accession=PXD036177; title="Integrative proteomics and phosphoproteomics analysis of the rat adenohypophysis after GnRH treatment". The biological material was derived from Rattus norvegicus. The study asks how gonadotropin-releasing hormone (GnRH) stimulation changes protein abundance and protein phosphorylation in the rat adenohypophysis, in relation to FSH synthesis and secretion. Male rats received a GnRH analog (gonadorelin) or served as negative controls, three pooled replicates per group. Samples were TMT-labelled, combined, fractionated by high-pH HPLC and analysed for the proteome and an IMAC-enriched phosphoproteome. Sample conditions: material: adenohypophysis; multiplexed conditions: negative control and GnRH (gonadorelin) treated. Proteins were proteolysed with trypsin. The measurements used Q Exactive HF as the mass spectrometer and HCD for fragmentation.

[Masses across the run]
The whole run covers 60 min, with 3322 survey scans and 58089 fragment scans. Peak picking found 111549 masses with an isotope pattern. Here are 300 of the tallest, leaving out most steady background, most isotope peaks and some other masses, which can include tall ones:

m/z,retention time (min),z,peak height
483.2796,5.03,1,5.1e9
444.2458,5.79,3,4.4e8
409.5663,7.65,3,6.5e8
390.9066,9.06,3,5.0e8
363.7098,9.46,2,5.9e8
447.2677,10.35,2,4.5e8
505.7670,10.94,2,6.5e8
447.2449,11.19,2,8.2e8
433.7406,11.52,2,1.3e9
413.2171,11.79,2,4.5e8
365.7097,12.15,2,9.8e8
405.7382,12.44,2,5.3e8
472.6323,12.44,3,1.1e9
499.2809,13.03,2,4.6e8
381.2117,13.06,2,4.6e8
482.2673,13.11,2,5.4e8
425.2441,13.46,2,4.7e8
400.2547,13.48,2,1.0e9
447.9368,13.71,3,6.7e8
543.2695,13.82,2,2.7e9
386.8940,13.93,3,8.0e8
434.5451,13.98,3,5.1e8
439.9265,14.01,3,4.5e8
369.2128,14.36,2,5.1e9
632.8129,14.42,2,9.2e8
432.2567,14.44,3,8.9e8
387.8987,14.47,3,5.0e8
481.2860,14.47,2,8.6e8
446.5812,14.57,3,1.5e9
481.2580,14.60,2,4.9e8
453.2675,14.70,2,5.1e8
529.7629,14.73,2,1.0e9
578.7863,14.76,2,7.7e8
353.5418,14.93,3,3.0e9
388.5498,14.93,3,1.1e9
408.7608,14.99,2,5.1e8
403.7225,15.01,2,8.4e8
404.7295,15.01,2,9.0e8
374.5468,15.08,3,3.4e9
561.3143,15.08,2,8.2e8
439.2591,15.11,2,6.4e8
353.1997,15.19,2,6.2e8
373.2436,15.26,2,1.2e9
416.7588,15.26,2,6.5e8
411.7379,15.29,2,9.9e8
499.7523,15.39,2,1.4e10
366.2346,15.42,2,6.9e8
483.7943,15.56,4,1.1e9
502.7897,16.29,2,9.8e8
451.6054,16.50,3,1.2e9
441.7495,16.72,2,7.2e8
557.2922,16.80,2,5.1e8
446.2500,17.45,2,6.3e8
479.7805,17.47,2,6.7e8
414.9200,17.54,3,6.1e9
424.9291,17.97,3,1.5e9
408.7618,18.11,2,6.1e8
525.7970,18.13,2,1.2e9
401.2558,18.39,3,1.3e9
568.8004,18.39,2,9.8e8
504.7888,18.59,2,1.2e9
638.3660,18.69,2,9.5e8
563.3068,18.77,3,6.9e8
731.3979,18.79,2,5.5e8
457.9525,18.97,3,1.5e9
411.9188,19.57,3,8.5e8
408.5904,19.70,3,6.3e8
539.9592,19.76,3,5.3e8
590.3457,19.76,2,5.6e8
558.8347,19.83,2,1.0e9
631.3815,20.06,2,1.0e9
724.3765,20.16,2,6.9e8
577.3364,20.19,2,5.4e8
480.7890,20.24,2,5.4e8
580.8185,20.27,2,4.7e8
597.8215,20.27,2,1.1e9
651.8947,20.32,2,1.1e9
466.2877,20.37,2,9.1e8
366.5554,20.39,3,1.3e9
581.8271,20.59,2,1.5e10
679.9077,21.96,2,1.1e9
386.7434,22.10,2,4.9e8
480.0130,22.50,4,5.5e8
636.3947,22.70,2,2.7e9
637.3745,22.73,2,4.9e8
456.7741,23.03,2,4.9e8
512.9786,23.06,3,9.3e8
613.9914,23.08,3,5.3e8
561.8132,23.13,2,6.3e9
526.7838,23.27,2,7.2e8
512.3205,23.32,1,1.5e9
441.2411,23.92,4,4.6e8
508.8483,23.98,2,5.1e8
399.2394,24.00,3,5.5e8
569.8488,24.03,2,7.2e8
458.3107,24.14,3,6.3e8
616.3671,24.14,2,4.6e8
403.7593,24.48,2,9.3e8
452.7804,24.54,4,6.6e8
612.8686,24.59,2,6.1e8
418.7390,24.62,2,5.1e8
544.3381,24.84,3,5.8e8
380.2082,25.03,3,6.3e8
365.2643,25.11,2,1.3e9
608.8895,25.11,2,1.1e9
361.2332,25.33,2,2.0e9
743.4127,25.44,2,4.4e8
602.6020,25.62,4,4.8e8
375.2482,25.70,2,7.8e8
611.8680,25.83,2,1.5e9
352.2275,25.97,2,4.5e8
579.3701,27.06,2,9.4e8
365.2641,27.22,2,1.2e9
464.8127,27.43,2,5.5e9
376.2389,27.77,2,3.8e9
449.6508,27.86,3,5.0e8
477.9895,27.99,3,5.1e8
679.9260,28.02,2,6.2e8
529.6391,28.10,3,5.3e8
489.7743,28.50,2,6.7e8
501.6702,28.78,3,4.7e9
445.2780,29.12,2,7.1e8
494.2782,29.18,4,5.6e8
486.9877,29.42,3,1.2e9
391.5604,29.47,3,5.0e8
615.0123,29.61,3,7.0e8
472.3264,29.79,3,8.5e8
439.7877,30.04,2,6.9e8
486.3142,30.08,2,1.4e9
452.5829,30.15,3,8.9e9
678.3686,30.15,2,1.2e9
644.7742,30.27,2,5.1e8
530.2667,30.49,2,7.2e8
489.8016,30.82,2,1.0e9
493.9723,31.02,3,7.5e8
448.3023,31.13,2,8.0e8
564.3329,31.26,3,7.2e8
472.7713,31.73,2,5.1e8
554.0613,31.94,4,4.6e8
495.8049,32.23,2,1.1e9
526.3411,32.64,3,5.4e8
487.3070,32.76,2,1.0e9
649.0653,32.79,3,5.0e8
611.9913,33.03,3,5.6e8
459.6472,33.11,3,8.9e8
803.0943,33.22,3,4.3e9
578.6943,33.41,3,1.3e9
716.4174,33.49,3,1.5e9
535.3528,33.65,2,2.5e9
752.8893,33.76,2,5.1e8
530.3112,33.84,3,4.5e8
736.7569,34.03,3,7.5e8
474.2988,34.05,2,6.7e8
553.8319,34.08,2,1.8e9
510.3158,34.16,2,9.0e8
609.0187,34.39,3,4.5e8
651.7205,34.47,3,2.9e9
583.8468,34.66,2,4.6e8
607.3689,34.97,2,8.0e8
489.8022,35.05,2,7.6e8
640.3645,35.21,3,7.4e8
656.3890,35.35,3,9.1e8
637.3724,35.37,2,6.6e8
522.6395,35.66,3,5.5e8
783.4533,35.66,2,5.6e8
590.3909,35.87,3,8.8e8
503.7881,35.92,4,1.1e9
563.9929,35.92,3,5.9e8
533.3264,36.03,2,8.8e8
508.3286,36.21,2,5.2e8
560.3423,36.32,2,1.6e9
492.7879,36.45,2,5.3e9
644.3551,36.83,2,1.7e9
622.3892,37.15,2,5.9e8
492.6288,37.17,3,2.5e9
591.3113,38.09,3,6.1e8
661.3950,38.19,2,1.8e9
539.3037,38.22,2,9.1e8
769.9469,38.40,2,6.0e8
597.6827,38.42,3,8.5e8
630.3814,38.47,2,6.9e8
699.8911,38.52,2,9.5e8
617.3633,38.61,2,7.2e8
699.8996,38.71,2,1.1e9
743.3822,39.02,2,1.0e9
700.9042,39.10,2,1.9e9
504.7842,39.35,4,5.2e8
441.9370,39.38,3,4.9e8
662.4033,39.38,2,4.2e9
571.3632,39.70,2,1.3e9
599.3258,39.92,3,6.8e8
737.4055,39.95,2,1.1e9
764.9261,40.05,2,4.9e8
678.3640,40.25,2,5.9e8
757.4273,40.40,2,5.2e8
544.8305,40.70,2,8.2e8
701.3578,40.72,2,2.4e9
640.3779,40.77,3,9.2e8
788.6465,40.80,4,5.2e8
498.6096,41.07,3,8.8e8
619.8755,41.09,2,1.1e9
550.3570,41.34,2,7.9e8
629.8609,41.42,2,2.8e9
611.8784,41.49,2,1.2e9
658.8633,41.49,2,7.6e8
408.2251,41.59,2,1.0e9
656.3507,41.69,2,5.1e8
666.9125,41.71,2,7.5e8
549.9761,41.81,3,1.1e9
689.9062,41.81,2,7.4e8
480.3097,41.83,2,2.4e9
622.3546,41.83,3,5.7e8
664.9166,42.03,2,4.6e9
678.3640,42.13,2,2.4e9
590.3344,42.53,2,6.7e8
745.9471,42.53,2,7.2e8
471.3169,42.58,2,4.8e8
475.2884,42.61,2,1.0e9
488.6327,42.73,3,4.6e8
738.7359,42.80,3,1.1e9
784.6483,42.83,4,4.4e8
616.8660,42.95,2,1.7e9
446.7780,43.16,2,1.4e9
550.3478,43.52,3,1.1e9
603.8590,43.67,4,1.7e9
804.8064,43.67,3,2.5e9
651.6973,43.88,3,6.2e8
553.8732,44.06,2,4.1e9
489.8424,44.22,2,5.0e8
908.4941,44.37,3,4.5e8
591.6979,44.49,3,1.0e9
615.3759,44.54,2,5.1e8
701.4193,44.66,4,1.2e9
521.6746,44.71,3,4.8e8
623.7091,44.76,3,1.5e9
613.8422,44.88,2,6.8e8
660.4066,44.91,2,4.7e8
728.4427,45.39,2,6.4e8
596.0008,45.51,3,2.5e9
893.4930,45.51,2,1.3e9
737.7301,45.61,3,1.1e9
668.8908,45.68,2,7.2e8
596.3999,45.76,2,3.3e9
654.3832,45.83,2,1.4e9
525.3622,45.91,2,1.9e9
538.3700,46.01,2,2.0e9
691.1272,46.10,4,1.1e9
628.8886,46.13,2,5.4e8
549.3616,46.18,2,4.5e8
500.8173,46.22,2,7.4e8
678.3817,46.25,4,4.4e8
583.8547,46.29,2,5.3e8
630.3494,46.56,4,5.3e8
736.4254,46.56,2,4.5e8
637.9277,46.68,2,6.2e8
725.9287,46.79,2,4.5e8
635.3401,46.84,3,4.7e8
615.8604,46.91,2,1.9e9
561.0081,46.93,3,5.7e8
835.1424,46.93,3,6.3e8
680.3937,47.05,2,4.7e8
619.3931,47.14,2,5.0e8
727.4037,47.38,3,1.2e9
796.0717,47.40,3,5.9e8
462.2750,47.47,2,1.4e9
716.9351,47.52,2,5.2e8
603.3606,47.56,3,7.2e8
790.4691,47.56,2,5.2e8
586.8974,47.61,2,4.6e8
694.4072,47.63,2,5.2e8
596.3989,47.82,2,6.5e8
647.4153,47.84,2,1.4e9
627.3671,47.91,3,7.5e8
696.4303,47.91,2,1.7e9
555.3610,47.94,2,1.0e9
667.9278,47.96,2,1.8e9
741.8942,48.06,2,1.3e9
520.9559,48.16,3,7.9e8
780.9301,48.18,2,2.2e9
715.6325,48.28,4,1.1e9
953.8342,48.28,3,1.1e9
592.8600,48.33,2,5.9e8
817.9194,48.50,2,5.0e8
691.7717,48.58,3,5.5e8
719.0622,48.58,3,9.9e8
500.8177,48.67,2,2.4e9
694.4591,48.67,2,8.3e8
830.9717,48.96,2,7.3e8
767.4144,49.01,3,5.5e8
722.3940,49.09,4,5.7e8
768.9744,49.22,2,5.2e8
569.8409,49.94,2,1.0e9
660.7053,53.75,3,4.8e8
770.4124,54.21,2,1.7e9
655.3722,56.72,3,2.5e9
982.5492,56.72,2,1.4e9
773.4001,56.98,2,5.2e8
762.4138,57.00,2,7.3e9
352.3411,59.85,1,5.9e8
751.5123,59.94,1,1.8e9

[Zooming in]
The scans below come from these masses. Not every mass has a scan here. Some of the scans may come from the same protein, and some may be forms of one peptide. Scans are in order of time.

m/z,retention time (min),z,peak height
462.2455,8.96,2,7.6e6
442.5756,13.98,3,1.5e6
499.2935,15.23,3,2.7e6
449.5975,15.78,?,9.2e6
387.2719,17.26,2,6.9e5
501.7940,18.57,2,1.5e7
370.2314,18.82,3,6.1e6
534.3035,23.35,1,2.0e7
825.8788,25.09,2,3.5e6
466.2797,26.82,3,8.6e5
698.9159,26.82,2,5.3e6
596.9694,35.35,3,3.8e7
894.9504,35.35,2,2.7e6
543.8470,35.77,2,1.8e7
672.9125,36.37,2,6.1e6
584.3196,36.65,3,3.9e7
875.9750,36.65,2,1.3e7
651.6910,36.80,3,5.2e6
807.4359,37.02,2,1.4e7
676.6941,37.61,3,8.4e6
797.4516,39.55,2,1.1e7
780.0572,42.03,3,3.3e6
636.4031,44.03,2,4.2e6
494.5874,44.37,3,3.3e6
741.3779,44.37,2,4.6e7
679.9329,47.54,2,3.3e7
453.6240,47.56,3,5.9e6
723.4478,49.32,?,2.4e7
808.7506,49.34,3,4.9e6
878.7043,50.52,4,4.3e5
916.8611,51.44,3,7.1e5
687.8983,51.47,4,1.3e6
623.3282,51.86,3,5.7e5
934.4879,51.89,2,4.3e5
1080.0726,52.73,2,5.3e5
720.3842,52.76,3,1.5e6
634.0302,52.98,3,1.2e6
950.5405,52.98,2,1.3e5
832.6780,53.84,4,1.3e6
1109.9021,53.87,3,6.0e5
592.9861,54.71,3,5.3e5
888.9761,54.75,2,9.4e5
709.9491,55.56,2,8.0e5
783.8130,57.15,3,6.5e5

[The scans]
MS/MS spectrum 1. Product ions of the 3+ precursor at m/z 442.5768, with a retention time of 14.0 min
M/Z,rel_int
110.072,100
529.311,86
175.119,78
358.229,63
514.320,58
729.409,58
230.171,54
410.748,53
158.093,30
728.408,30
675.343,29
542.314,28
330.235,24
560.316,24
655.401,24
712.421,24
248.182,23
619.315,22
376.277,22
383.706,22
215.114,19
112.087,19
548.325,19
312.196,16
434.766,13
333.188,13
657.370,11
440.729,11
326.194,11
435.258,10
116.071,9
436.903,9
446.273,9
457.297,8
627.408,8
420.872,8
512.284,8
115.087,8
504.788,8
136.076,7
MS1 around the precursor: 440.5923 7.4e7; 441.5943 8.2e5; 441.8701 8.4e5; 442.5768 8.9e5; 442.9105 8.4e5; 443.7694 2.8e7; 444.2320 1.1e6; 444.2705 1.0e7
Fragment matches: 175.119 -> y1+, 333.188 -> y3+, 446.273 -> y4+, 560.316 -> y5+, 675.343 -> y6+, 457.297 -> b3+, 514.320 -> b4+, 326.194 -> b5++, 383.706 -> b6++, 440.729 -> b7++, 158.093 -> y1-NH3+, 436.903 -> p-NH3+++, 110.072 -> H immonium, 112.087 -> R-NH3 immonium, 230.171 -> cleaved tag
First choice: [TMT6plex]-GIGGHDNISAR 0.99
Source protein: Regulator of MON1-CCZ1 complex (Rmc1, Q5PPI8)

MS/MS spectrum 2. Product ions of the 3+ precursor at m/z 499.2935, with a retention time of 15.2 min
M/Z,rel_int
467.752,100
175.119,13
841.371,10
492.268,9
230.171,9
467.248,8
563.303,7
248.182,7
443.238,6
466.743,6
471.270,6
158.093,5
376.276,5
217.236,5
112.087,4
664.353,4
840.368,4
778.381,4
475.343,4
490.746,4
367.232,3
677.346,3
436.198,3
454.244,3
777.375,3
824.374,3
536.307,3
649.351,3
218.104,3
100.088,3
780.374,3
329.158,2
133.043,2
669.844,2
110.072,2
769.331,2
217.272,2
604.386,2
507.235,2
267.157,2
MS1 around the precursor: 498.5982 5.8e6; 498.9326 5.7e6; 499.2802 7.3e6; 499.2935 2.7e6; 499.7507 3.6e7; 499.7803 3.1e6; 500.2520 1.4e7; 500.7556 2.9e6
Fragment matches: 376.276 -> y1+, 475.343 -> y2+, 604.386 -> y3+, 367.232 -> b1+, 267.157 -> b3-H2O++, 110.072 -> H immonium, 230.171 -> cleaved tag
First choice: [TMT6plex]-HPSVNQEVK[TMT6plex] 0.90
Source protein: Metal transporter (Cnnm3, D4ACK7)

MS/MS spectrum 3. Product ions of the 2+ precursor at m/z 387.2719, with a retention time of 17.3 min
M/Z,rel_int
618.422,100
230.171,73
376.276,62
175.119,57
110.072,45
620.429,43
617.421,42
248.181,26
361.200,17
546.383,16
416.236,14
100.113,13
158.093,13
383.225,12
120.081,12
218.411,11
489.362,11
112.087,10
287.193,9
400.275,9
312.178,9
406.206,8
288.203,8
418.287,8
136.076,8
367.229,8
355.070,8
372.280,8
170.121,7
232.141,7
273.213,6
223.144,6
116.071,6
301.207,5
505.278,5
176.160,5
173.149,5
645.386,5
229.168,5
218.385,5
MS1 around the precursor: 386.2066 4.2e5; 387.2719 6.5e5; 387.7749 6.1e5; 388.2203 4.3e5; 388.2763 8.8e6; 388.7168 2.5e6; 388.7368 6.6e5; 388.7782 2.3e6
Fragment matches: none made
First choice: no peptide assigned

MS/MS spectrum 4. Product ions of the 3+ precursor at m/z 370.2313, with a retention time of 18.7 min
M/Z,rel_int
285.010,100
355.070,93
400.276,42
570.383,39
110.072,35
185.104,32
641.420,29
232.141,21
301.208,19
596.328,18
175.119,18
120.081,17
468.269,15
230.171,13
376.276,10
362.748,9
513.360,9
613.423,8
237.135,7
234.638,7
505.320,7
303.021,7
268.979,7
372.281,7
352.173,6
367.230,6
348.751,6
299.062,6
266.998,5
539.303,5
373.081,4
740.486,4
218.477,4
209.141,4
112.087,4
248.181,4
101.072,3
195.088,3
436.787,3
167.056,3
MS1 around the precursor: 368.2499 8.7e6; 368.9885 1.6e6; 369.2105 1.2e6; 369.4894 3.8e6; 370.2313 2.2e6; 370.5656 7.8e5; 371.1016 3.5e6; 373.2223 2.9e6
Fragment matches: 175.119 -> y1+, 232.141 -> y2+, 185.104 -> y3++, 468.269 -> y4+, 234.638 -> y4++, 539.303 -> y5+, 596.328 -> y6+, 301.208 -> b1+, 400.276 -> b2+, 513.360 -> b3+, 570.383 -> b4+, 641.420 -> b5+, 740.486 -> b6+, 352.173 -> y3-NH3+, 372.281 -> a2+, 613.423 -> a5+, 195.088 -> int(HG), 209.141 -> int(VH-CO), 237.135 -> int(VH), 110.072 -> H immonium, 112.087 -> R-NH3 immonium, 230.171 -> cleaved tag
First choice: [TMT6plex]-AVLGAVHGR 0.99
Source protein: Cathepsin F (Ctsf, Q499S6)

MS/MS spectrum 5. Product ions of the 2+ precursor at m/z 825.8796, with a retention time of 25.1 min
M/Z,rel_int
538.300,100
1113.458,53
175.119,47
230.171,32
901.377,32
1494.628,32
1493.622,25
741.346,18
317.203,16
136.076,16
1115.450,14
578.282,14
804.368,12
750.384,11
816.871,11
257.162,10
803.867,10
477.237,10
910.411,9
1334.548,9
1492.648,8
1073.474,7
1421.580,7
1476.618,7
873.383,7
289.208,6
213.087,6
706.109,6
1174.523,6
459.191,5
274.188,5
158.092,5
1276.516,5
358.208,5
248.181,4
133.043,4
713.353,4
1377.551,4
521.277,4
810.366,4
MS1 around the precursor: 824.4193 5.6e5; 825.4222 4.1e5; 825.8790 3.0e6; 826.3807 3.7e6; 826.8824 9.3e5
Fragment matches: 175.119 -> y1+, 274.188 -> y2+, 538.300 -> y4+, 750.384 -> y6+, 910.411 -> y7+, 1073.474 -> y8+, 1174.523 -> y9+, 1334.548 -> y10+, 317.203 -> b1+, 477.237 -> b2+, 578.282 -> b3+, 741.346 -> b4+, 901.377 -> b5+, 1113.458 -> b7+, 1276.516 -> b8+, 158.092 -> y1-NH3+, 257.162 -> y2-NH3+, 358.208 -> y3-NH3+, 521.277 -> y4-NH3+, 289.208 -> a1+, 713.353 -> a4+, 873.383 -> a5+, 816.871 -> p-H2O++, 213.087 -> int(PD), 133.043 -> C(cam) immonium, 136.076 -> Y immonium, 230.171 -> cleaved tag
First choice: [TMT6plex]-SC[Carbamidomethyl]TYC[Carbamidomethyl]PDYTVR 0.99
Source protein: Metal transporter (Cnnm3, D4ACK7)

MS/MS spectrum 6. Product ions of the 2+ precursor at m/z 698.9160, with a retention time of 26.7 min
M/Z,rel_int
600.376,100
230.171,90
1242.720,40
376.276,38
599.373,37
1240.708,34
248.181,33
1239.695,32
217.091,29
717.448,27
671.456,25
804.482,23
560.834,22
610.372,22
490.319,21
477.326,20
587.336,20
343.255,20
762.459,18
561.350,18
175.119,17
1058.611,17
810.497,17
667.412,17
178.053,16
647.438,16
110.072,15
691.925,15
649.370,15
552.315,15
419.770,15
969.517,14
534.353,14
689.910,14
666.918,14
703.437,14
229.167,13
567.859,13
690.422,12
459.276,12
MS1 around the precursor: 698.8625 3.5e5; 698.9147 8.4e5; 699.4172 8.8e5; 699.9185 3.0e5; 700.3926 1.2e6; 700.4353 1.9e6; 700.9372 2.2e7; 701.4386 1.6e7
Fragment matches: 376.276 -> y1+, 477.326 -> y2+, 647.438 -> y4+, 810.497 -> y5+, 459.276 -> b3+, 587.336 -> b4+, 689.910 -> p-H2O++, 230.171 -> cleaved tag
First choice: [TMT6plex]-GTAQYGITK[TMT6plex] 0.90
Source protein: Cathepsin F (Ctsf, Q499S6)

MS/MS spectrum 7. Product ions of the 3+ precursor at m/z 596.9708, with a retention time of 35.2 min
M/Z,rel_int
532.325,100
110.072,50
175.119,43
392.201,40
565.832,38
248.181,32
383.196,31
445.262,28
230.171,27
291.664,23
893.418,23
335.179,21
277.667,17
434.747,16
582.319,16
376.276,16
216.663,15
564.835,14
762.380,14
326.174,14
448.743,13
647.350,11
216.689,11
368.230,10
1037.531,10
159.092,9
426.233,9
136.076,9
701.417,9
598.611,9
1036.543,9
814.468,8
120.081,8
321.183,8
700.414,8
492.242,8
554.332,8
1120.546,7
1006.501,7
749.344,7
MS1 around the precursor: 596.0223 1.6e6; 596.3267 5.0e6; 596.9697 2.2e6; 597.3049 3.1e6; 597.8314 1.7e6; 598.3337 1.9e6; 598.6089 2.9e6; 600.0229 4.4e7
Fragment matches: 175.119 -> y1+, 532.325 -> y4+, 647.350 -> y5+, 762.380 -> y6+, 893.418 -> y7+, 1006.501 -> y8+, 1120.546 -> y9+, 445.262 -> b2+, 582.319 -> b3+, 291.664 -> b3++, 335.179 -> b4++, 392.201 -> b5++, 448.743 -> b6++, 326.174 -> b4-H2O++, 383.196 -> b5-H2O++, 110.072 -> H immonium, 120.081 -> F immonium, 230.171 -> cleaved tag
First choice: [TMT6plex]-TNHSNIMDDPFIR 0.99
Source protein: COP9 signalosome complex subunit 2 (Cops2, P61203)

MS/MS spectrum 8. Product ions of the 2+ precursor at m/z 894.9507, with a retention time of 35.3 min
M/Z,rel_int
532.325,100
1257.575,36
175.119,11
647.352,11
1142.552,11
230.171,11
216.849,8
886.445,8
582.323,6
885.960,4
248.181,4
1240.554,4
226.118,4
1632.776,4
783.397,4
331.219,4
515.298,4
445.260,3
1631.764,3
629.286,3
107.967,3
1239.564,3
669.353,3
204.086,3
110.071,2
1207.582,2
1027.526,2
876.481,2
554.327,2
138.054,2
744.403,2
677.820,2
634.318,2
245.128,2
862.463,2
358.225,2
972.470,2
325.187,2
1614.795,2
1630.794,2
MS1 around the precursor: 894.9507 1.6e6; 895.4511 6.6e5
The same neutral mass as scan 7, at another charge and at about the same time. Shared peaks include scan 7's b2+, b3+, y1+, y4+ and y5+.
Fragment matches: 175.119 -> y1+, 532.325 -> y4+, 647.352 -> y5+, 1207.582 -> y10+, 331.219 -> b1+, 445.260 -> b2+, 582.323 -> b3+, 669.353 -> b4+, 783.397 -> b5+, 1027.526 -> b7+, 1142.552 -> b8+, 1257.575 -> b9+, 629.286 -> b9++, 677.820 -> b10++, 1614.795 -> b12+, 515.298 -> y4-NH3+, 1239.564 -> b9-H2O+, 1240.554 -> b9-NH3+, 554.327 -> a3+, 886.445 -> p-NH3++, 245.128 -> int(PF), 110.071 -> H immonium, 230.171 -> cleaved tag
First choice: [TMT6plex]-TNHSNIMDDPFIR 0.99
Source protein: COP9 signalosome complex subunit 2 (Cops2, P61203)

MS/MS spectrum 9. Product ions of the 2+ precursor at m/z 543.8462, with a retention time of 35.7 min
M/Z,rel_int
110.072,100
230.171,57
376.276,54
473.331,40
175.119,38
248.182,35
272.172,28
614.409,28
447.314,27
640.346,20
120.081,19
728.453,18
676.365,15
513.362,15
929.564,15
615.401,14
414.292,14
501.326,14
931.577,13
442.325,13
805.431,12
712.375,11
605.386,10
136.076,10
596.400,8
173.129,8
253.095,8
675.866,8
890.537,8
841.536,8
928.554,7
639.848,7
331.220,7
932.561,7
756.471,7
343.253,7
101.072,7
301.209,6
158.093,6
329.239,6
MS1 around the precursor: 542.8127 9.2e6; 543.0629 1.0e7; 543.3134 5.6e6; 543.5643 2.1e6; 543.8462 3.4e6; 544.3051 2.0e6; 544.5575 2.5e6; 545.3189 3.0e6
Fragment matches: 175.119 -> y1+, 756.471 -> y7+, 331.220 -> b1+, 501.326 -> b3+, 728.453 -> b5+, 841.536 -> b6+, 158.093 -> y1-NH3+, 473.331 -> a3+, 230.171 -> cleaved tag
First choice: [TMT6plex]-TIGNLIAR 0.95
Source protein: Protein phosphatase 6, regulatory subunit 2 (Ppp6r2, A0A0G2JV49)

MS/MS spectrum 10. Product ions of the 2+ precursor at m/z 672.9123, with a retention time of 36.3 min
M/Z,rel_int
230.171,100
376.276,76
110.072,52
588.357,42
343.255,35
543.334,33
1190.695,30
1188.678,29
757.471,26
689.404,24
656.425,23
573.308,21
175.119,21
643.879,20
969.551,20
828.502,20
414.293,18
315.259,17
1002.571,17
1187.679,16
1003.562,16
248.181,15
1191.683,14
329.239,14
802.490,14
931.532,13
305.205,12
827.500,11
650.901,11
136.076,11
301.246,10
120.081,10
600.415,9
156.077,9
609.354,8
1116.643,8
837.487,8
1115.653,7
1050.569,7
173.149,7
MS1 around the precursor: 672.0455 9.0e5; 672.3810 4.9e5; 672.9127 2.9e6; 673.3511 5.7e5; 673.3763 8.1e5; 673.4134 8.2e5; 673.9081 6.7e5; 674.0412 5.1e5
Fragment matches: 376.276 -> y1+, 588.357 -> y3+, 689.404 -> y4+, 802.490 -> y5+, 931.532 -> y6+, 1002.571 -> y7+, 343.255 -> b1+, 414.293 -> b2+, 543.334 -> b3+, 656.425 -> b4+, 757.471 -> b5+, 969.551 -> b7+, 315.259 -> a1+, 230.171 -> cleaved tag
First choice: [TMT6plex]-LAEITPDK[TMT6plex] 0.99
Source protein: Maltose/maltodextrin-binding periplasmic protein (malE, P0AEX9, Escherichia coli)

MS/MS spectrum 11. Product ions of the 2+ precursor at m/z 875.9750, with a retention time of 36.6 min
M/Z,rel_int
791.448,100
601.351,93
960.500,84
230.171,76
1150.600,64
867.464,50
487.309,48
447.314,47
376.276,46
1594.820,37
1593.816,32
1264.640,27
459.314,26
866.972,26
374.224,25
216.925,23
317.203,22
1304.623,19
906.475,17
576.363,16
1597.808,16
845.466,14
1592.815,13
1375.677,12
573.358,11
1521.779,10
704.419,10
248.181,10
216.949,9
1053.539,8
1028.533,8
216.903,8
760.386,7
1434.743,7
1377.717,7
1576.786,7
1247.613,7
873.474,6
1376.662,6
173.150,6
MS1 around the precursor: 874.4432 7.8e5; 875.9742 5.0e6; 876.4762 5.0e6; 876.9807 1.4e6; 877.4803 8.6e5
Fragment matches: 376.276 -> y1+, 447.314 -> y2+, 704.419 -> y4+, 791.448 -> y5+, 906.475 -> y6+, 1053.539 -> y7+, 1150.600 -> y8+, 1264.640 -> y9+, 1377.717 -> y10+, 1434.743 -> y11+, 317.203 -> b1+, 374.224 -> b2+, 487.309 -> b3+, 601.351 -> b4+, 845.466 -> b6+, 960.500 -> b7+, 1304.623 -> b10+, 1375.677 -> b11+, 1247.613 -> y9-NH3+, 459.314 -> a3+, 573.358 -> a4+, 866.972 -> p-H2O++, 867.464 -> p-NH3++, 230.171 -> cleaved tag
First choice: [TMT6plex]-SGINPFDSQEAK[TMT6plex] 0.99
Source protein: COP9 signalosome complex subunit 2 (Cops2, P61203)

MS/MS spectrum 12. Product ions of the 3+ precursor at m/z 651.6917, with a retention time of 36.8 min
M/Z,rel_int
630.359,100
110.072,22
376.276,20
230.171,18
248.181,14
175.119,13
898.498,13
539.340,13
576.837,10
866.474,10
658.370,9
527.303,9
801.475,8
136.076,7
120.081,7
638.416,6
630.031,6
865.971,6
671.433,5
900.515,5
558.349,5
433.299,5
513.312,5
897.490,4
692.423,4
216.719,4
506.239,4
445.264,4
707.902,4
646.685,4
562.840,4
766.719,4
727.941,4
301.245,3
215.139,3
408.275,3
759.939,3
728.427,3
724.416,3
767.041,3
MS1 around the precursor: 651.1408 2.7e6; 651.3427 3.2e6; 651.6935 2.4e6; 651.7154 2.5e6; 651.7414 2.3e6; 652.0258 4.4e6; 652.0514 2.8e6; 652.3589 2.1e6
Fragment matches: 175.119 -> y1+, 506.239 -> y4+, 408.275 -> b3++, 724.416 -> b9++, 759.939 -> b10++, 301.245 -> a1+, 630.359 -> p-CH4SO+++, 230.171 -> cleaved tag
First choice: [TMT6plex]-VK[TMT6plex]EGM[Oxidation]SIVEAMER 0.90
Source protein: Peptidyl-prolyl cis-trans isomerase A (Ppia, P10111)

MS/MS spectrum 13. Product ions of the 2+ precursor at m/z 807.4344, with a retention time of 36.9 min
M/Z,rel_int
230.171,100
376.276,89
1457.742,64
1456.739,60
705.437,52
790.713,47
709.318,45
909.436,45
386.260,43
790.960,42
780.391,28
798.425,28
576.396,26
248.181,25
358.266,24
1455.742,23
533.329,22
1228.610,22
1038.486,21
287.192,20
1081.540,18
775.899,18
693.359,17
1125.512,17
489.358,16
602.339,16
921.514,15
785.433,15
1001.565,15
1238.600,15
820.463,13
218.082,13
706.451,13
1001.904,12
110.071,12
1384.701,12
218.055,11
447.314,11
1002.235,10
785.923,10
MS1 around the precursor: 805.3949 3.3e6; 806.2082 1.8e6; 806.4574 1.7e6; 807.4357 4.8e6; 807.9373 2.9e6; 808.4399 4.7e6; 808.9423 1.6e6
Fragment matches: 376.276 -> y1+, 489.358 -> y2+, 576.396 -> y3+, 705.437 -> y4+, 820.463 -> y5+, 921.514 -> y6+, 1081.540 -> y7+, 1228.610 -> y8+, 287.192 -> b1+, 386.260 -> b2+, 533.329 -> b3+, 693.359 -> b4+, 909.436 -> b6+, 1038.486 -> b7+, 1125.512 -> b8+, 1238.600 -> b9+, 358.266 -> a2+, 798.425 -> p-H2O++, 230.171 -> cleaved tag
First choice: [TMT6plex]-GVFC[Carbamidomethyl]TDESIK[TMT6plex] 0.99
Source protein: Phospholipid phosphatase 1 (Plpp1, O08564)

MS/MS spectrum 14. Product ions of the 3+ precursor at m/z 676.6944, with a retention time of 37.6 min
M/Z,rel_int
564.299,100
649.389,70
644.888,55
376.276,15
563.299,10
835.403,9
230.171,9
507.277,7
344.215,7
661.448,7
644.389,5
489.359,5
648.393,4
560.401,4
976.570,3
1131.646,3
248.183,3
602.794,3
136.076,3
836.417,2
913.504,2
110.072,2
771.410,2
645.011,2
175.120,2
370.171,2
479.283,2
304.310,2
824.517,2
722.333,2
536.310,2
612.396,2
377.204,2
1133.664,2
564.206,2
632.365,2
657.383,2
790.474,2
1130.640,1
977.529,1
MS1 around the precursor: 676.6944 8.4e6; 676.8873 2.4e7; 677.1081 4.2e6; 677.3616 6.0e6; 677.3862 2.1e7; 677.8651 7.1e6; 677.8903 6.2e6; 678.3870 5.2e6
Fragment matches: 376.276 -> y1+, 489.359 -> y2+, 560.401 -> y3+, 661.448 -> y4+, 824.517 -> y5+, 835.403 -> b6+, 644.888 -> y10-H2O++, 771.410 -> b6-CH4SO+, 370.171 -> int(PSNA), 136.076 -> Y immonium, 230.171 -> cleaved tag
First choice: [TMT6plex]-AC[Carbamidomethyl]M[Oxidation]GGLPSNAYTAIK[TMT6plex] 0.90
Source protein: Cathepsin F (Ctsf, Q499S6)

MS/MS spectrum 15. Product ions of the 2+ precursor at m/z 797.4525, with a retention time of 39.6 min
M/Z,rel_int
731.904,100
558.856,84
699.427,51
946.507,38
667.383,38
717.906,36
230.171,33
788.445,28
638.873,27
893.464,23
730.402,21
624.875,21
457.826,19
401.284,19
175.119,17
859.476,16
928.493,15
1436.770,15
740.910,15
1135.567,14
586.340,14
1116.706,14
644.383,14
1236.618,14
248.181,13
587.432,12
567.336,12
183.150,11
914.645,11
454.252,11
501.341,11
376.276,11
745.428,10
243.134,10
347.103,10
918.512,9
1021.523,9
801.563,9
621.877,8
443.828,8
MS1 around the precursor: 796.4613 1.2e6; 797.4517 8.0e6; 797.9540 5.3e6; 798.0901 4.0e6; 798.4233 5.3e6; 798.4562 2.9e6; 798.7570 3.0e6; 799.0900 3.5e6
Fragment matches: 587.432 -> b1+, 801.563 -> b3+, 914.645 -> b4+, 501.341 -> b5++, 1116.706 -> b6+, 558.856 -> b6++, 638.873 -> b7++, 667.383 -> b8++, 731.904 -> b9++, 243.134 -> y2-H2O+, 788.445 -> p-H2O++, 347.103 -> int(C[Carbamidomethyl]GQ[Deamidated]), 230.171 -> cleaved tag
First choice: [TMT6plex]-K[TMT6plex]ITISDC[Carbamidomethyl]GQ[Deamidated]L 0.99
Source protein: Peptidyl-prolyl cis-trans isomerase A (Ppia, P10111)

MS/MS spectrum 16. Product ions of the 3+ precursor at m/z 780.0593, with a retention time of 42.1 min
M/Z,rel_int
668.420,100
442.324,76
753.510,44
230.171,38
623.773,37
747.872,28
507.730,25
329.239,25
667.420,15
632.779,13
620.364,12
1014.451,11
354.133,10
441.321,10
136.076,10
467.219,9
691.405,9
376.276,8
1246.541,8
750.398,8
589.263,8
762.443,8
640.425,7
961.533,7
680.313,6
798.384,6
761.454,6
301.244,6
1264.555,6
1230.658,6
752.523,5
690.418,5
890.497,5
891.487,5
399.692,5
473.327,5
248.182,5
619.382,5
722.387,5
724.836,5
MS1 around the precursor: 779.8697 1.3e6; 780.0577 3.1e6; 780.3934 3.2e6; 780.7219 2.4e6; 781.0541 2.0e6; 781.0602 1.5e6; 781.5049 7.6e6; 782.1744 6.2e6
Fragment matches: none made
First choice: none found

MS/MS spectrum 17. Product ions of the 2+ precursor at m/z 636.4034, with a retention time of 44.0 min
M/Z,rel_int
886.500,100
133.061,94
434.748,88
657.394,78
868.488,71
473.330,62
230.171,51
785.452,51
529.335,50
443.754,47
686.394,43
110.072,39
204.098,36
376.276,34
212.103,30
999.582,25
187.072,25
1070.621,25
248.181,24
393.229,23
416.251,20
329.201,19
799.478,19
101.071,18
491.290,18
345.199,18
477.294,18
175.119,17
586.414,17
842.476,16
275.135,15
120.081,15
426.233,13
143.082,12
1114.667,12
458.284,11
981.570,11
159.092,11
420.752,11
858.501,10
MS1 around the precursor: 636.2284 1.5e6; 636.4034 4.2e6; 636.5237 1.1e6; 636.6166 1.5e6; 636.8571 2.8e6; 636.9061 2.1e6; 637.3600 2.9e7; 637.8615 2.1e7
Fragment matches: 376.276 -> y1+, 473.330 -> y2+, 586.414 -> y3+, 345.199 -> b1+, 458.284 -> b2+, 686.394 -> b4+, 799.478 -> b5+, 230.171 -> cleaved tag
First choice: [TMT6plex]-DIIDIPK[TMT6plex] 0.99
Source protein: E3 ubiquitin-protein ligase RNF146 (Rnf146, Q5XIK5)

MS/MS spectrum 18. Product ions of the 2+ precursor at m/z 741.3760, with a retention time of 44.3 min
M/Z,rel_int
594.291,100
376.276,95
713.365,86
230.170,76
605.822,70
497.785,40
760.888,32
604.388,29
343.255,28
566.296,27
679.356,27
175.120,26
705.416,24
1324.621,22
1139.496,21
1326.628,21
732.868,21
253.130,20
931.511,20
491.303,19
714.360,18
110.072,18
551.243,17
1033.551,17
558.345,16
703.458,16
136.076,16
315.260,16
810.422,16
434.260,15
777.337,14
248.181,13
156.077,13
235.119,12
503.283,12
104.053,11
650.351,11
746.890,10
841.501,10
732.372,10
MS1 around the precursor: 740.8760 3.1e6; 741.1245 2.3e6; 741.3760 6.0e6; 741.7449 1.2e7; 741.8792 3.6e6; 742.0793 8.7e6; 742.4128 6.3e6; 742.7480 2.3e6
Fragment matches: 175.120 -> y1+, 551.243 -> y4+, 777.337 -> y6+, 1139.496 -> y9+, 343.255 -> b1+, 558.345 -> b3+, 705.416 -> b4+, 931.511 -> b6+, 315.260 -> a1+, 732.372 -> p-H2O++, 732.868 -> p-NH3++, 104.053 -> M immonium, 230.170 -> cleaved tag
First choice: [TMT6plex]-LTNFPEMMNR 0.99
Source protein: COP9 signalosome complex subunit 2 (Cops2, P61203)

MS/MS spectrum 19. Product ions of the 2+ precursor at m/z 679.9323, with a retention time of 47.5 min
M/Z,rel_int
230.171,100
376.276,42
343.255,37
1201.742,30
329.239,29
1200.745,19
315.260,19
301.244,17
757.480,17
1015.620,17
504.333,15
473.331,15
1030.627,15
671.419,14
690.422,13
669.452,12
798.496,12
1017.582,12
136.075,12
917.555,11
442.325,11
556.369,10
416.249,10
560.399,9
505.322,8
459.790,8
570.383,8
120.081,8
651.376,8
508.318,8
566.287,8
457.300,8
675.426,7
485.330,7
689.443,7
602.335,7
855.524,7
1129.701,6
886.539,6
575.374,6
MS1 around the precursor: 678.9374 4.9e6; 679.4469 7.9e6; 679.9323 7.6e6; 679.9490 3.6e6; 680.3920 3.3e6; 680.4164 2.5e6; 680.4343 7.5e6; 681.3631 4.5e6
Fragment matches: 376.276 -> y1+, 504.333 -> y2+, 575.374 -> y3+, 343.255 -> b1+, 485.330 -> b3+, 855.524 -> b6+, 315.260 -> a1+, 230.171 -> cleaved tag
First choice: [TMT6plex]-IAAWLAQK[TMT6plex] 0.95
Source protein: Cathepsin F (Ctsf, Q499S6)

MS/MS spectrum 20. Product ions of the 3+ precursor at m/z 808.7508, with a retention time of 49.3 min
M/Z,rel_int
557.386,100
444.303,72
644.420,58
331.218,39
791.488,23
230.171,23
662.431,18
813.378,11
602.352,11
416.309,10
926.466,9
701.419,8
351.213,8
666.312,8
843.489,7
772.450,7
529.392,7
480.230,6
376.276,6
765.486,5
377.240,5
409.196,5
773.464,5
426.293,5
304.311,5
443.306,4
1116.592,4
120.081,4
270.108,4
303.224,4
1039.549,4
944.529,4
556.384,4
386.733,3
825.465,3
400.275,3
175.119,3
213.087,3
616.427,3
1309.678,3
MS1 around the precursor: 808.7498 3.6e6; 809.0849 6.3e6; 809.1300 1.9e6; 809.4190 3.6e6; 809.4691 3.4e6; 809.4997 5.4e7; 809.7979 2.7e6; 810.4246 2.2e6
Fragment matches: 175.119 -> y1+, 409.196 -> y3+, 480.230 -> y4+, 666.312 -> y5+, 813.378 -> y6+, 926.466 -> y7+, 1039.549 -> y8+, 377.240 -> b1+, 602.352 -> b3+, 701.419 -> b4+, 772.450 -> b5+, 843.489 -> b6+, 1116.592 -> b9+, 120.081 -> F immonium, 230.171 -> cleaved tag
First choice: [TMT6plex]-FPQVAATGDGPDIIFWAHD[Dehydrated]R 0.85
Source protein: Maltose/maltodextrin-binding periplasmic protein (malE, P0AEX9, Escherichia coli)

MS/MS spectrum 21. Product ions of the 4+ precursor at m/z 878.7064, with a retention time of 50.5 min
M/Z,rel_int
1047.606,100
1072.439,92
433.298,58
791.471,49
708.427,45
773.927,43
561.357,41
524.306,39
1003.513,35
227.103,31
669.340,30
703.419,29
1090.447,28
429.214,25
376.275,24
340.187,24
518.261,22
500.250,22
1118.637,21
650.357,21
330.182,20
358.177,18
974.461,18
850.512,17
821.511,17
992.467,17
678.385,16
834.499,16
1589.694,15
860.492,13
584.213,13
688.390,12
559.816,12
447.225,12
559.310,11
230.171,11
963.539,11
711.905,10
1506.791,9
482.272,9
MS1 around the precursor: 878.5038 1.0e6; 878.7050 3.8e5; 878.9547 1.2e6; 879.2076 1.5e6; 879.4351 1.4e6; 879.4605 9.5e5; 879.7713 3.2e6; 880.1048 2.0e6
Fragment matches: 376.275 -> y1+, 703.419 -> y4+, 711.905 -> y10++, 1003.513 -> y15++, 669.340 -> y15+++, 834.499 -> b6+, 963.539 -> b7+, 1506.791 -> b12+, 230.171 -> cleaved tag
First choice: [TMT6plex]-GSLFSLEATLEEPPC[Carbamidomethyl]NDPLVC[Carbamidomethyl]LHPETK[TMT6plex] 0.60
Source protein: Cathepsin F (Ctsf, Q499S6), if the peptide is right

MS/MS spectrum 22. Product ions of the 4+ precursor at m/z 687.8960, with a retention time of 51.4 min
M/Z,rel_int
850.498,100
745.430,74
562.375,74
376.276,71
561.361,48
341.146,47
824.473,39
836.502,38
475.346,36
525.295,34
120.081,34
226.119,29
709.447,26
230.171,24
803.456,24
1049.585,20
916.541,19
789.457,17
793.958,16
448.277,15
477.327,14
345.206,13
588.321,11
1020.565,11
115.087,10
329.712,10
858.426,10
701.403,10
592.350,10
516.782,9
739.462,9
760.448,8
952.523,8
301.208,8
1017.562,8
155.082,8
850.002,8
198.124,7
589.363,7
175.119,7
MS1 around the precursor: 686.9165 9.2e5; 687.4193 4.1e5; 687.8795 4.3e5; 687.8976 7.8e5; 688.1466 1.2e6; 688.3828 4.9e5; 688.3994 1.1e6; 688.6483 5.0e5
Fragment matches: 376.276 -> y1+, 475.346 -> y2+, 562.375 -> y3+, 709.447 -> y4+, 824.473 -> y5+, 952.523 -> y6+, 1049.585 -> y7+, 525.295 -> y7++, 301.208 -> b1+, 448.277 -> b2+, 561.361 -> b3+, 789.457 -> b5+, 1017.562 -> b7+, 745.430 -> b9++, 793.958 -> b10++, 850.498 -> b11++, 1020.565 -> b14++, 516.782 -> y7-NH3++, 198.124 -> int(PQ-CO), 226.119 -> int(PQ), 341.146 -> int(PQD), 588.321 -> int(DK[TMT6plex]D), 701.403 -> int(LDK[TMT6plex]D), 120.081 -> F immonium, 230.171 -> cleaved tag
First choice: [TMT6plex]-AFLPMLDK[TMT6plex]DPLPQDFSVK[TMT6plex] 0.99
Source protein: Cathepsin F (Ctsf, Q499S6)

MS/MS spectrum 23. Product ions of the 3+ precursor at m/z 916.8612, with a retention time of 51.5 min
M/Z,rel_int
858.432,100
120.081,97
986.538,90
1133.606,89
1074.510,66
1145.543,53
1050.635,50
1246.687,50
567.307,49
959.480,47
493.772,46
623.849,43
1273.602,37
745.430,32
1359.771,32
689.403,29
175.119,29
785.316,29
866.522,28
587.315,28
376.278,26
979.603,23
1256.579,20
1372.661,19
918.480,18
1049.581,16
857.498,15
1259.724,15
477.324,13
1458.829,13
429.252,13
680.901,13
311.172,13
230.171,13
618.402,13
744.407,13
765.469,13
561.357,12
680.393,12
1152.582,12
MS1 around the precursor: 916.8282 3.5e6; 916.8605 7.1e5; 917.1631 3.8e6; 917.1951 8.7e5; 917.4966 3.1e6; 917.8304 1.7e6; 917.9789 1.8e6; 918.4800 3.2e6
The same neutral mass as scan 22, at another charge and at about the same time. Shared peaks include that scan's b3+, b9++, y1+ and y7+.
Fragment matches: 376.278 -> y1+, 1049.581 -> y7+, 1259.724 -> y9+, 866.522 -> y11++, 561.357 -> b3+, 745.430 -> b9++, 857.498 -> y11-H2O++, 120.081 -> F immonium, 230.171 -> cleaved tag
First choice: [TMT6plex]-AFLPMLDK[TMT6plex]DPLPQDFSVK[TMT6plex] 0.90
Source protein: Cathepsin F (Ctsf, Q499S6)

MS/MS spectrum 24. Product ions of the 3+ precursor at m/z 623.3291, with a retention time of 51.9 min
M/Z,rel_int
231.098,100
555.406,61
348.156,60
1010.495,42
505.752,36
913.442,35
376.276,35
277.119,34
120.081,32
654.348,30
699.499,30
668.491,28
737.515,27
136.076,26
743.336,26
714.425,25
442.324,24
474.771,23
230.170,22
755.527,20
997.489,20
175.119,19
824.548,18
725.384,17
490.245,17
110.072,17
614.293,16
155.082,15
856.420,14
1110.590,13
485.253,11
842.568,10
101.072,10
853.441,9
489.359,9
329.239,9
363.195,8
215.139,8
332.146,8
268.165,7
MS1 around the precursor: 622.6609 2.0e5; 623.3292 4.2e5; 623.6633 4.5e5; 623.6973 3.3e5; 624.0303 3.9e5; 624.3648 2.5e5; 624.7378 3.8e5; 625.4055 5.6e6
Fragment matches: 231.098 -> y2+, 332.146 -> y3+, 654.348 -> b4+, 725.384 -> b5+, 853.441 -> b6+, 997.489 -> b8+, 1110.590 -> b9+, 101.072 -> Q immonium, 120.081 -> F immonium, 136.076 -> Y immonium, 230.170 -> cleaved tag
First choice: [TMT6plex]-FGGYAQSGLLAEITPD 0.90
Source protein: Maltose/maltodextrin-binding periplasmic protein (malE, P0AEX9, Escherichia coli)

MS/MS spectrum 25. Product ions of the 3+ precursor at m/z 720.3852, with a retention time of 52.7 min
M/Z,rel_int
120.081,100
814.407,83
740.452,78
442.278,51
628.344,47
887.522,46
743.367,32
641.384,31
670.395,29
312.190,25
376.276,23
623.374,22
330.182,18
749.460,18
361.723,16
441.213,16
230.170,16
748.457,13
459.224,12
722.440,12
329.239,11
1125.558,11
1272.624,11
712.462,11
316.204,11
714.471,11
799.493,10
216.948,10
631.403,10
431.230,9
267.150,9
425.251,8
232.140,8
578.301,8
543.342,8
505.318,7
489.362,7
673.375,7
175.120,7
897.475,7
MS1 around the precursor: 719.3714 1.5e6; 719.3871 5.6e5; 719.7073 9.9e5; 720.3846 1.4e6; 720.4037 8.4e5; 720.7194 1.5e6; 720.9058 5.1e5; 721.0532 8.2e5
Fragment matches: 175.120 -> y1+, 232.140 -> y2+, 442.278 -> y4+, 628.344 -> y6+, 743.367 -> y7+, 814.407 -> y8+, 1125.558 -> y11+, 1272.624 -> y12+, 329.239 -> b1+, 641.384 -> b4+, 740.452 -> b5+, 887.522 -> b6+, 425.251 -> y4-NH3+, 623.374 -> b4-H2O+, 722.440 -> b5-H2O+, 712.462 -> a5+, 459.224 -> int(FDIT[Dehydrated]), 120.081 -> F immonium, 230.170 -> cleaved tag
First choice: [TMT6plex]-VNPTVFFDIT[Dehydrated]ADGEPLGR 0.60; [TMT6plex]-VNPTVFFD[Dehydrated]ITADGEPLGR 0.25
Source protein: Peptidyl-prolyl cis-trans isomerase A (Ppia, P10111)

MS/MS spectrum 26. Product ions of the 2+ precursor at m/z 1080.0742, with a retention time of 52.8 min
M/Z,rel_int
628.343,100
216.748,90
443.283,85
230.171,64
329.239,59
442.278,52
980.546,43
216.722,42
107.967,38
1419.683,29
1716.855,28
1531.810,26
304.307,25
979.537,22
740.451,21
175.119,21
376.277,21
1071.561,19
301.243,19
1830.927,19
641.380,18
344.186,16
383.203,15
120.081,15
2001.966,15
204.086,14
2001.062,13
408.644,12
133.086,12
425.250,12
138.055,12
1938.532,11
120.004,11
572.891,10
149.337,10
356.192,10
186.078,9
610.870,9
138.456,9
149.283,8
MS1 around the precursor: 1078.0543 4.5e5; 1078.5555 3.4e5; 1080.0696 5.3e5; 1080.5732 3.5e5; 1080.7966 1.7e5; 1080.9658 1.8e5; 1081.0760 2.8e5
Fragment matches: 175.119 -> y1+, 442.278 -> y4+, 628.343 -> y6+, 1419.683 -> y13+, 1716.855 -> y16+, 329.239 -> b1+, 443.283 -> b2+, 641.380 -> b4+, 740.451 -> b5+, 1531.810 -> b12+, 425.250 -> y4-NH3+, 301.243 -> a1+, 1071.561 -> p-NH3++, 120.081 -> F immonium, 230.171 -> cleaved tag
First choice: [TMT6plex]-VNPTVFFDIT[Dehydrated]ADGEPLGR 0.20; [TMT6plex]-VNPTVFFDITAD[Dehydrated]GEPLGR 0.10; [TMT6plex]-VNPTVFFD[Dehydrated]ITADGEPLGR 0.10
Source protein: Peptidyl-prolyl cis-trans isomerase A (Ppia, P10111), if the peptide is right

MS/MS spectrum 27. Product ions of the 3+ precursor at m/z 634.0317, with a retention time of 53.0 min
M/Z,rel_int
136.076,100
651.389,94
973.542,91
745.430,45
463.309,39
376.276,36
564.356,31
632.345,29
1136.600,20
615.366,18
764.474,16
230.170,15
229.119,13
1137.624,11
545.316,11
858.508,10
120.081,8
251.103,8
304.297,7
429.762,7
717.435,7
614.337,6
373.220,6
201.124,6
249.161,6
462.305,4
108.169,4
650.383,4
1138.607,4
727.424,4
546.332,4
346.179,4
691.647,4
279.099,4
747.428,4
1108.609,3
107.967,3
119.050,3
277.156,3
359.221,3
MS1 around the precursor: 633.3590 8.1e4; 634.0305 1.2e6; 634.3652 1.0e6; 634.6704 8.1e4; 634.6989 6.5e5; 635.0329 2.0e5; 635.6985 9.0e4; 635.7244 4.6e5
Fragment matches: 376.276 -> y1+, 463.309 -> y2+, 564.356 -> y3+, 651.389 -> y4+, 764.474 -> y5+, 545.316 -> b3+, 632.345 -> b4+, 745.430 -> b5+, 858.508 -> b6+, 973.542 -> b7+, 1136.600 -> b8+, 614.337 -> b4-H2O+, 727.424 -> b5-H2O+, 717.435 -> a5+, 1108.609 -> a8+, 201.124 -> int(SI), 229.119 -> int(IN[Deamidated]), 249.161 -> int(YI-CO), 251.103 -> int(DY-CO), 277.156 -> int(YI), 279.099 -> int(DY), 136.076 -> Y immonium, 230.170 -> cleaved tag
First choice: [TMT6plex]-SIN[Deamidated]SILDYISTSK[TMT6plex] 0.95
Source protein: COP9 signalosome complex subunit 2 (Cops2, P61203)

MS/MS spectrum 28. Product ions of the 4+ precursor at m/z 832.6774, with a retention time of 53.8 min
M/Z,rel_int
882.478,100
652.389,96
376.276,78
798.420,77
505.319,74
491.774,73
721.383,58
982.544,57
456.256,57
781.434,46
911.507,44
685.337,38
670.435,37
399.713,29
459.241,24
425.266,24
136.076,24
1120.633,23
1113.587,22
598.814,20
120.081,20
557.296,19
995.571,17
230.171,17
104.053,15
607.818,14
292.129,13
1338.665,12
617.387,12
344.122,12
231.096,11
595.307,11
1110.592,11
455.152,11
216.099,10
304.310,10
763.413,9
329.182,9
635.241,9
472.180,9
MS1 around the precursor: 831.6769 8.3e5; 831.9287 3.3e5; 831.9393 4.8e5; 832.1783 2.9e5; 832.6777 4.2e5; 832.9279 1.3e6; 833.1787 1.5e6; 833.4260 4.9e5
Fragment matches: 376.276 -> y1+, 505.319 -> y2+, 652.389 -> y3+, 781.434 -> y4+, 882.478 -> y5+, 995.571 -> y6+, 1110.592 -> y7+, 1338.665 -> y9+, 459.241 -> b2+, 685.337 -> b4+, 798.420 -> b5+, 911.507 -> b6+, 982.544 -> b7+, 1113.587 -> b8+, 763.413 -> y4-H2O+, 216.099 -> int(TN), 231.096 -> int(TE), 292.129 -> int(YQ), 329.182 -> int(TNL), 344.122 -> int(NND), 472.180 -> int(QNND), 104.053 -> M immonium, 120.081 -> F immonium, 136.076 -> Y immonium, 230.171 -> cleaved tag
First choice: [TMT6plex]-NDPEILAMTNLVSAYQNNDITEFEK[TMT6plex] 0.99
Source protein: COP9 signalosome complex subunit 2 (Cops2, P61203)

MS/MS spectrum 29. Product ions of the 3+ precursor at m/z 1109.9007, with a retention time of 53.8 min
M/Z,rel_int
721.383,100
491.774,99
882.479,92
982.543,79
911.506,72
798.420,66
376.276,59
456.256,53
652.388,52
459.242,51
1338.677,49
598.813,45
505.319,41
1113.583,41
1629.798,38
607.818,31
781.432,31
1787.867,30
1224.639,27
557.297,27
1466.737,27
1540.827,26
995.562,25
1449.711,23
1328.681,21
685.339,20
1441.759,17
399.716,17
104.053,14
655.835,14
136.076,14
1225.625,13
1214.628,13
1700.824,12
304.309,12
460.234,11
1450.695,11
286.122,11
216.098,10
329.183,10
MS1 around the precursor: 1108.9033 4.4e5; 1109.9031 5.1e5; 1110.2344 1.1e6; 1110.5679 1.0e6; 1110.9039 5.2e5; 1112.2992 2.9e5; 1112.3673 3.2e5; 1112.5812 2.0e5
Same neutral mass as scan 28, in a different charge state and at about the same time. The peaks in common include scan 28's b8+, y1+, y2+, y3+, y4+, y5+, y6+ and y9+.
Fragment matches: 376.276 -> y1+, 505.319 -> y2+, 652.388 -> y3+, 781.432 -> y4+, 882.479 -> y5+, 995.562 -> y6+, 1224.639 -> y8+, 1338.677 -> y9+, 1466.737 -> y10+, 1629.798 -> y11+, 1700.824 -> y12+, 1787.867 -> y13+, 459.242 -> b2+, 685.339 -> b4+, 798.420 -> b5+, 911.506 -> b6+, 982.543 -> b7+, 1113.583 -> b8+, 1214.628 -> b9+, 1328.681 -> b10+, 1441.759 -> b11+, 1540.827 -> b12+, 1449.711 -> y10-NH3+, 216.098 -> int(TN), 329.183 -> int(TNL), 104.053 -> M immonium, 136.076 -> Y immonium
First choice: [TMT6plex]-NDPEILAMTNLVSAYQNNDITEFEK[TMT6plex] 0.99
Source protein: COP9 signalosome complex subunit 2 (Cops2, P61203)

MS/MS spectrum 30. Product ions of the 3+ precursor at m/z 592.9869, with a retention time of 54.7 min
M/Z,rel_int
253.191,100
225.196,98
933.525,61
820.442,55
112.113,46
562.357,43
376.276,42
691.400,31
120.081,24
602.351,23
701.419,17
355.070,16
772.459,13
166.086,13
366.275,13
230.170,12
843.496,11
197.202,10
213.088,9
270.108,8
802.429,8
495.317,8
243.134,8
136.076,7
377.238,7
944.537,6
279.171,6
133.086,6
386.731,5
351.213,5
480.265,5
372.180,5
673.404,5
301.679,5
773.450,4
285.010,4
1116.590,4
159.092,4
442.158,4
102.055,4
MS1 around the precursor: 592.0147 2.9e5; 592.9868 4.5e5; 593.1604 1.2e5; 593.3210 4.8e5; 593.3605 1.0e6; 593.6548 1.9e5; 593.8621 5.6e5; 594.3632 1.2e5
Against scan 20, this peptide measures about 647.29 Da lighter. Shared peaks include scan 20's b1+, b3+, b4+, b5+, b6+ and b9+. Shifted by that mass: scan 20's y6+ to 166.086 (y1+ here), y7+ to 279.171 (y2+ here).
Fragment matches: 166.086 -> y1+, 279.171 -> y2+, 377.238 -> b1+, 602.351 -> b3+, 701.419 -> b4+, 772.459 -> b5+, 843.496 -> b6+, 944.537 -> b7+, 1116.590 -> b9+, 120.081 -> F immonium, 230.170 -> cleaved tag
First choice: [TMT6plex]-FPQVAATGDGPDIIF 0.99
Source protein: Maltose/maltodextrin-binding periplasmic protein (malE, P0AEX9, Escherichia coli)

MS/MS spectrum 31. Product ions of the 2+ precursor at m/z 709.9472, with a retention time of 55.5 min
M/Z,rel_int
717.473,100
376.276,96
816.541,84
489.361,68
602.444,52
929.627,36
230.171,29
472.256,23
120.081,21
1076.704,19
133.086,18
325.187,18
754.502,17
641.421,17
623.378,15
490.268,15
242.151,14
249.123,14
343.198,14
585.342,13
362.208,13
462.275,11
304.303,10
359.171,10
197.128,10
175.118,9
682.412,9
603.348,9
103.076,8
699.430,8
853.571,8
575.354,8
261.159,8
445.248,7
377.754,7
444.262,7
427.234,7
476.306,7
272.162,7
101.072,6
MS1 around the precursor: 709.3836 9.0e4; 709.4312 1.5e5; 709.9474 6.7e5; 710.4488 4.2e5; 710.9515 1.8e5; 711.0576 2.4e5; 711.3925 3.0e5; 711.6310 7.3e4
Fragment matches: 376.276 -> y1+, 489.361 -> y2+, 602.444 -> y3+, 717.473 -> y4+, 816.541 -> y5+, 929.627 -> y6+, 1076.704 -> y7+, 242.151 -> b3+, 343.198 -> b4+, 490.268 -> b5+, 603.348 -> b6+, 325.187 -> b4-H2O+, 472.256 -> b5-H2O+, 585.342 -> b6-H2O+, 101.072 -> a2+, 462.275 -> a5+, 575.354 -> a6+, 249.123 -> int(TF), 261.159 -> int(FL), 272.162 -> int(GLT), 362.208 -> int(LTF), 120.081 -> F immonium, 230.171 -> cleaved tag
First choice: AGLTFLVDLIK[TMT6plex] 0.99
Source protein: Maltose/maltodextrin-binding periplasmic protein (malE, P0AEX9, Escherichia coli)

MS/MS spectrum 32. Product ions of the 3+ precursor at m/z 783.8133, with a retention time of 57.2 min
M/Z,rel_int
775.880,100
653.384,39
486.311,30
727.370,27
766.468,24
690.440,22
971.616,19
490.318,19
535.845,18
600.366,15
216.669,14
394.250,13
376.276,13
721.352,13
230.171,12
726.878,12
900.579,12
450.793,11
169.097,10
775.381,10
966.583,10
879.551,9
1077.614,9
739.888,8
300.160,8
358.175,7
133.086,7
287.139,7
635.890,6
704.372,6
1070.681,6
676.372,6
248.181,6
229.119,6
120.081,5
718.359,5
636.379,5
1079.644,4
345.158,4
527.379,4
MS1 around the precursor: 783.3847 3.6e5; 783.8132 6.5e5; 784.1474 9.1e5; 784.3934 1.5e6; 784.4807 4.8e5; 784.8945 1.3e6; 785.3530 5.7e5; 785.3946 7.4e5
Fragment matches: 376.276 -> y1+, 490.318 -> y2+, 653.384 -> y3+, 766.468 -> y4+, 879.551 -> y5+, 966.583 -> y6+, 527.379 -> b3+, 690.440 -> b4+, 900.579 -> b6+, 971.616 -> b7+, 1070.681 -> b8+, 230.171 -> cleaved tag
First choice: [TMT6plex]-LIAYPIAVEALSLIYNK[TMT6plex] 0.99
Source protein: Maltose/maltodextrin-binding periplasmic protein (malE, P0AEX9, Escherichia coli)

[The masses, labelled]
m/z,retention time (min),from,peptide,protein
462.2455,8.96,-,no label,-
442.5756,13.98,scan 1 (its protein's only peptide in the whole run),[TMT6plex]-GIGGHDNISAR,Rmc1 (rests on one peptide)
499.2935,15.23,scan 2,[TMT6plex]-HPSVNQEVK[TMT6plex],Cnnm3
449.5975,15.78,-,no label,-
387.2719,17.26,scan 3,no label,-
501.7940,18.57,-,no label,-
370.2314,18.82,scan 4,[TMT6plex]-AVLGAVHGR,Ctsf
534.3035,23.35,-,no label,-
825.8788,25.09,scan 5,[TMT6plex]-SC[Carbamidomethyl]TYC[Carbamidomethyl]PDYTVR,Cnnm3
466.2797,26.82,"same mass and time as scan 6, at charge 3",[TMT6plex]-GTAQYGITK[TMT6plex],Ctsf
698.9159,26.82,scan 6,[TMT6plex]-GTAQYGITK[TMT6plex],Ctsf
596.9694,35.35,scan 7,[TMT6plex]-TNHSNIMDDPFIR,Cops2
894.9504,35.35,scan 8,[TMT6plex]-TNHSNIMDDPFIR,Cops2
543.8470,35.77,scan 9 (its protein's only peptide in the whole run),[TMT6plex]-TIGNLIAR,Ppp6r2 (rests on one peptide)
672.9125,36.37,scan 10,[TMT6plex]-LAEITPDK[TMT6plex],malE
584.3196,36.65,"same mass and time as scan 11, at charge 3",[TMT6plex]-SGINPFDSQEAK[TMT6plex],Cops2
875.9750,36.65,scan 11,[TMT6plex]-SGINPFDSQEAK[TMT6plex],Cops2
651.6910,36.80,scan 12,[TMT6plex]-VK[TMT6plex]EGM[Oxidation]SIVEAMER,Ppia
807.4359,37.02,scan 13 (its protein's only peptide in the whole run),[TMT6plex]-GVFC[Carbamidomethyl]TDESIK[TMT6plex],Plpp1 (rests on one peptide)
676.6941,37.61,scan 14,[TMT6plex]-AC[Carbamidomethyl]M[Oxidation]GGLPSNAYTAIK[TMT6plex],Ctsf
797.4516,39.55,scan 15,[TMT6plex]-K[TMT6plex]ITISDC[Carbamidomethyl]GQ[Deamidated]L,Ppia
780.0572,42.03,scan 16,no label,-
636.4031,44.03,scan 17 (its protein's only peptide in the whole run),[TMT6plex]-DIIDIPK[TMT6plex],Rnf146 (rests on one peptide)
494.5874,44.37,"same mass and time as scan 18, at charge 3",[TMT6plex]-LTNFPEMMNR,Cops2
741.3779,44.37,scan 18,[TMT6plex]-LTNFPEMMNR,Cops2
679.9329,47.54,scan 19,[TMT6plex]-IAAWLAQK[TMT6plex],Ctsf
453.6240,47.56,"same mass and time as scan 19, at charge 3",[TMT6plex]-IAAWLAQK[TMT6plex],Ctsf
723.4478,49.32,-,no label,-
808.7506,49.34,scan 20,[TMT6plex]-FPQVAATGDGPDIIFWAHD[Dehydrated]R,malE
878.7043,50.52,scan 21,[TMT6plex]-GSLFSLEATLEEPPC[Carbamidomethyl]NDPLVC[Carbamidomethyl]LHPETK[TMT6plex] (uncertain),"Ctsf, if the peptide is right"
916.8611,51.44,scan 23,[TMT6plex]-AFLPMLDK[TMT6plex]DPLPQDFSVK[TMT6plex],Ctsf
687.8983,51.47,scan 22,[TMT6plex]-AFLPMLDK[TMT6plex]DPLPQDFSVK[TMT6plex],Ctsf
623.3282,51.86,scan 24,[TMT6plex]-FGGYAQSGLLAEITPD,malE
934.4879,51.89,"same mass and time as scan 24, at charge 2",[TMT6plex]-FGGYAQSGLLAEITPD,malE
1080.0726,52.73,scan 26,[TMT6plex]-VNPTVFFDIT[Dehydrated]ADGEPLGR (only a guess),"Ppia, if the peptide is right"
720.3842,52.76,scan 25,[TMT6plex]-VNPTVFFDIT[Dehydrated]ADGEPLGR (site uncertain),Ppia
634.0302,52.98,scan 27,[TMT6plex]-SIN[Deamidated]SILDYISTSK[TMT6plex],Cops2
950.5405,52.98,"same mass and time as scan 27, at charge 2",[TMT6plex]-SIN[Deamidated]SILDYISTSK[TMT6plex],Cops2
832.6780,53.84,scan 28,[TMT6plex]-NDPEILAMTNLVSAYQNNDITEFEK[TMT6plex],Cops2
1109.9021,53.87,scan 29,[TMT6plex]-NDPEILAMTNLVSAYQNNDITEFEK[TMT6plex],Cops2
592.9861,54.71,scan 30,[TMT6plex]-FPQVAATGDGPDIIF,malE
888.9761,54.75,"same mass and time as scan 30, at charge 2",[TMT6plex]-FPQVAATGDGPDIIF,malE
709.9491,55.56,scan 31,AGLTFLVDLIK[TMT6plex],malE
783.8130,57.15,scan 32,[TMT6plex]-LIAYPIAVEALSLIYNK[TMT6plex],malE

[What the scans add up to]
- Scans 2 and 5: 2 peptides of Metal transporter (Cnnm3, D4ACK7). These scans cover residues 531-539 and 625-635 of its 711 residues.
- Scans 4, 6, 14, 19, 22 and 23: 5 peptides of Cathepsin F (Ctsf, Q499S6). These scans cover residues 62-70, 143-160, 205-213, 310-324 and 368-375 of its 462 residues. Scan 21 may belong here too.
- Scans 7, 8, 11, 18, 27, 28 and 29: 5 peptides of COP9 signalosome complex subunit 2 (Cops2, P61203). These scans cover residues 82-91, 111-123, 289-300, 304-328 and 332-344 of its 443 residues.
- Scans 10, 20, 24, 30, 31 and 32: 6 peptides of Maltose/maltodextrin-binding periplasmic protein (malE, P0AEX9, Escherichia coli). These scans cover residues 73-109, 129-145 and 216-226 of its 396 residues.
- Scans 12, 15 and 25: 3 peptides of Peptidyl-prolyl cis-trans isomerase A (Ppia, P10111). These scans cover residues 2-19, 132-144 and 155-164 of its 164 residues. Scan 26 may belong here too.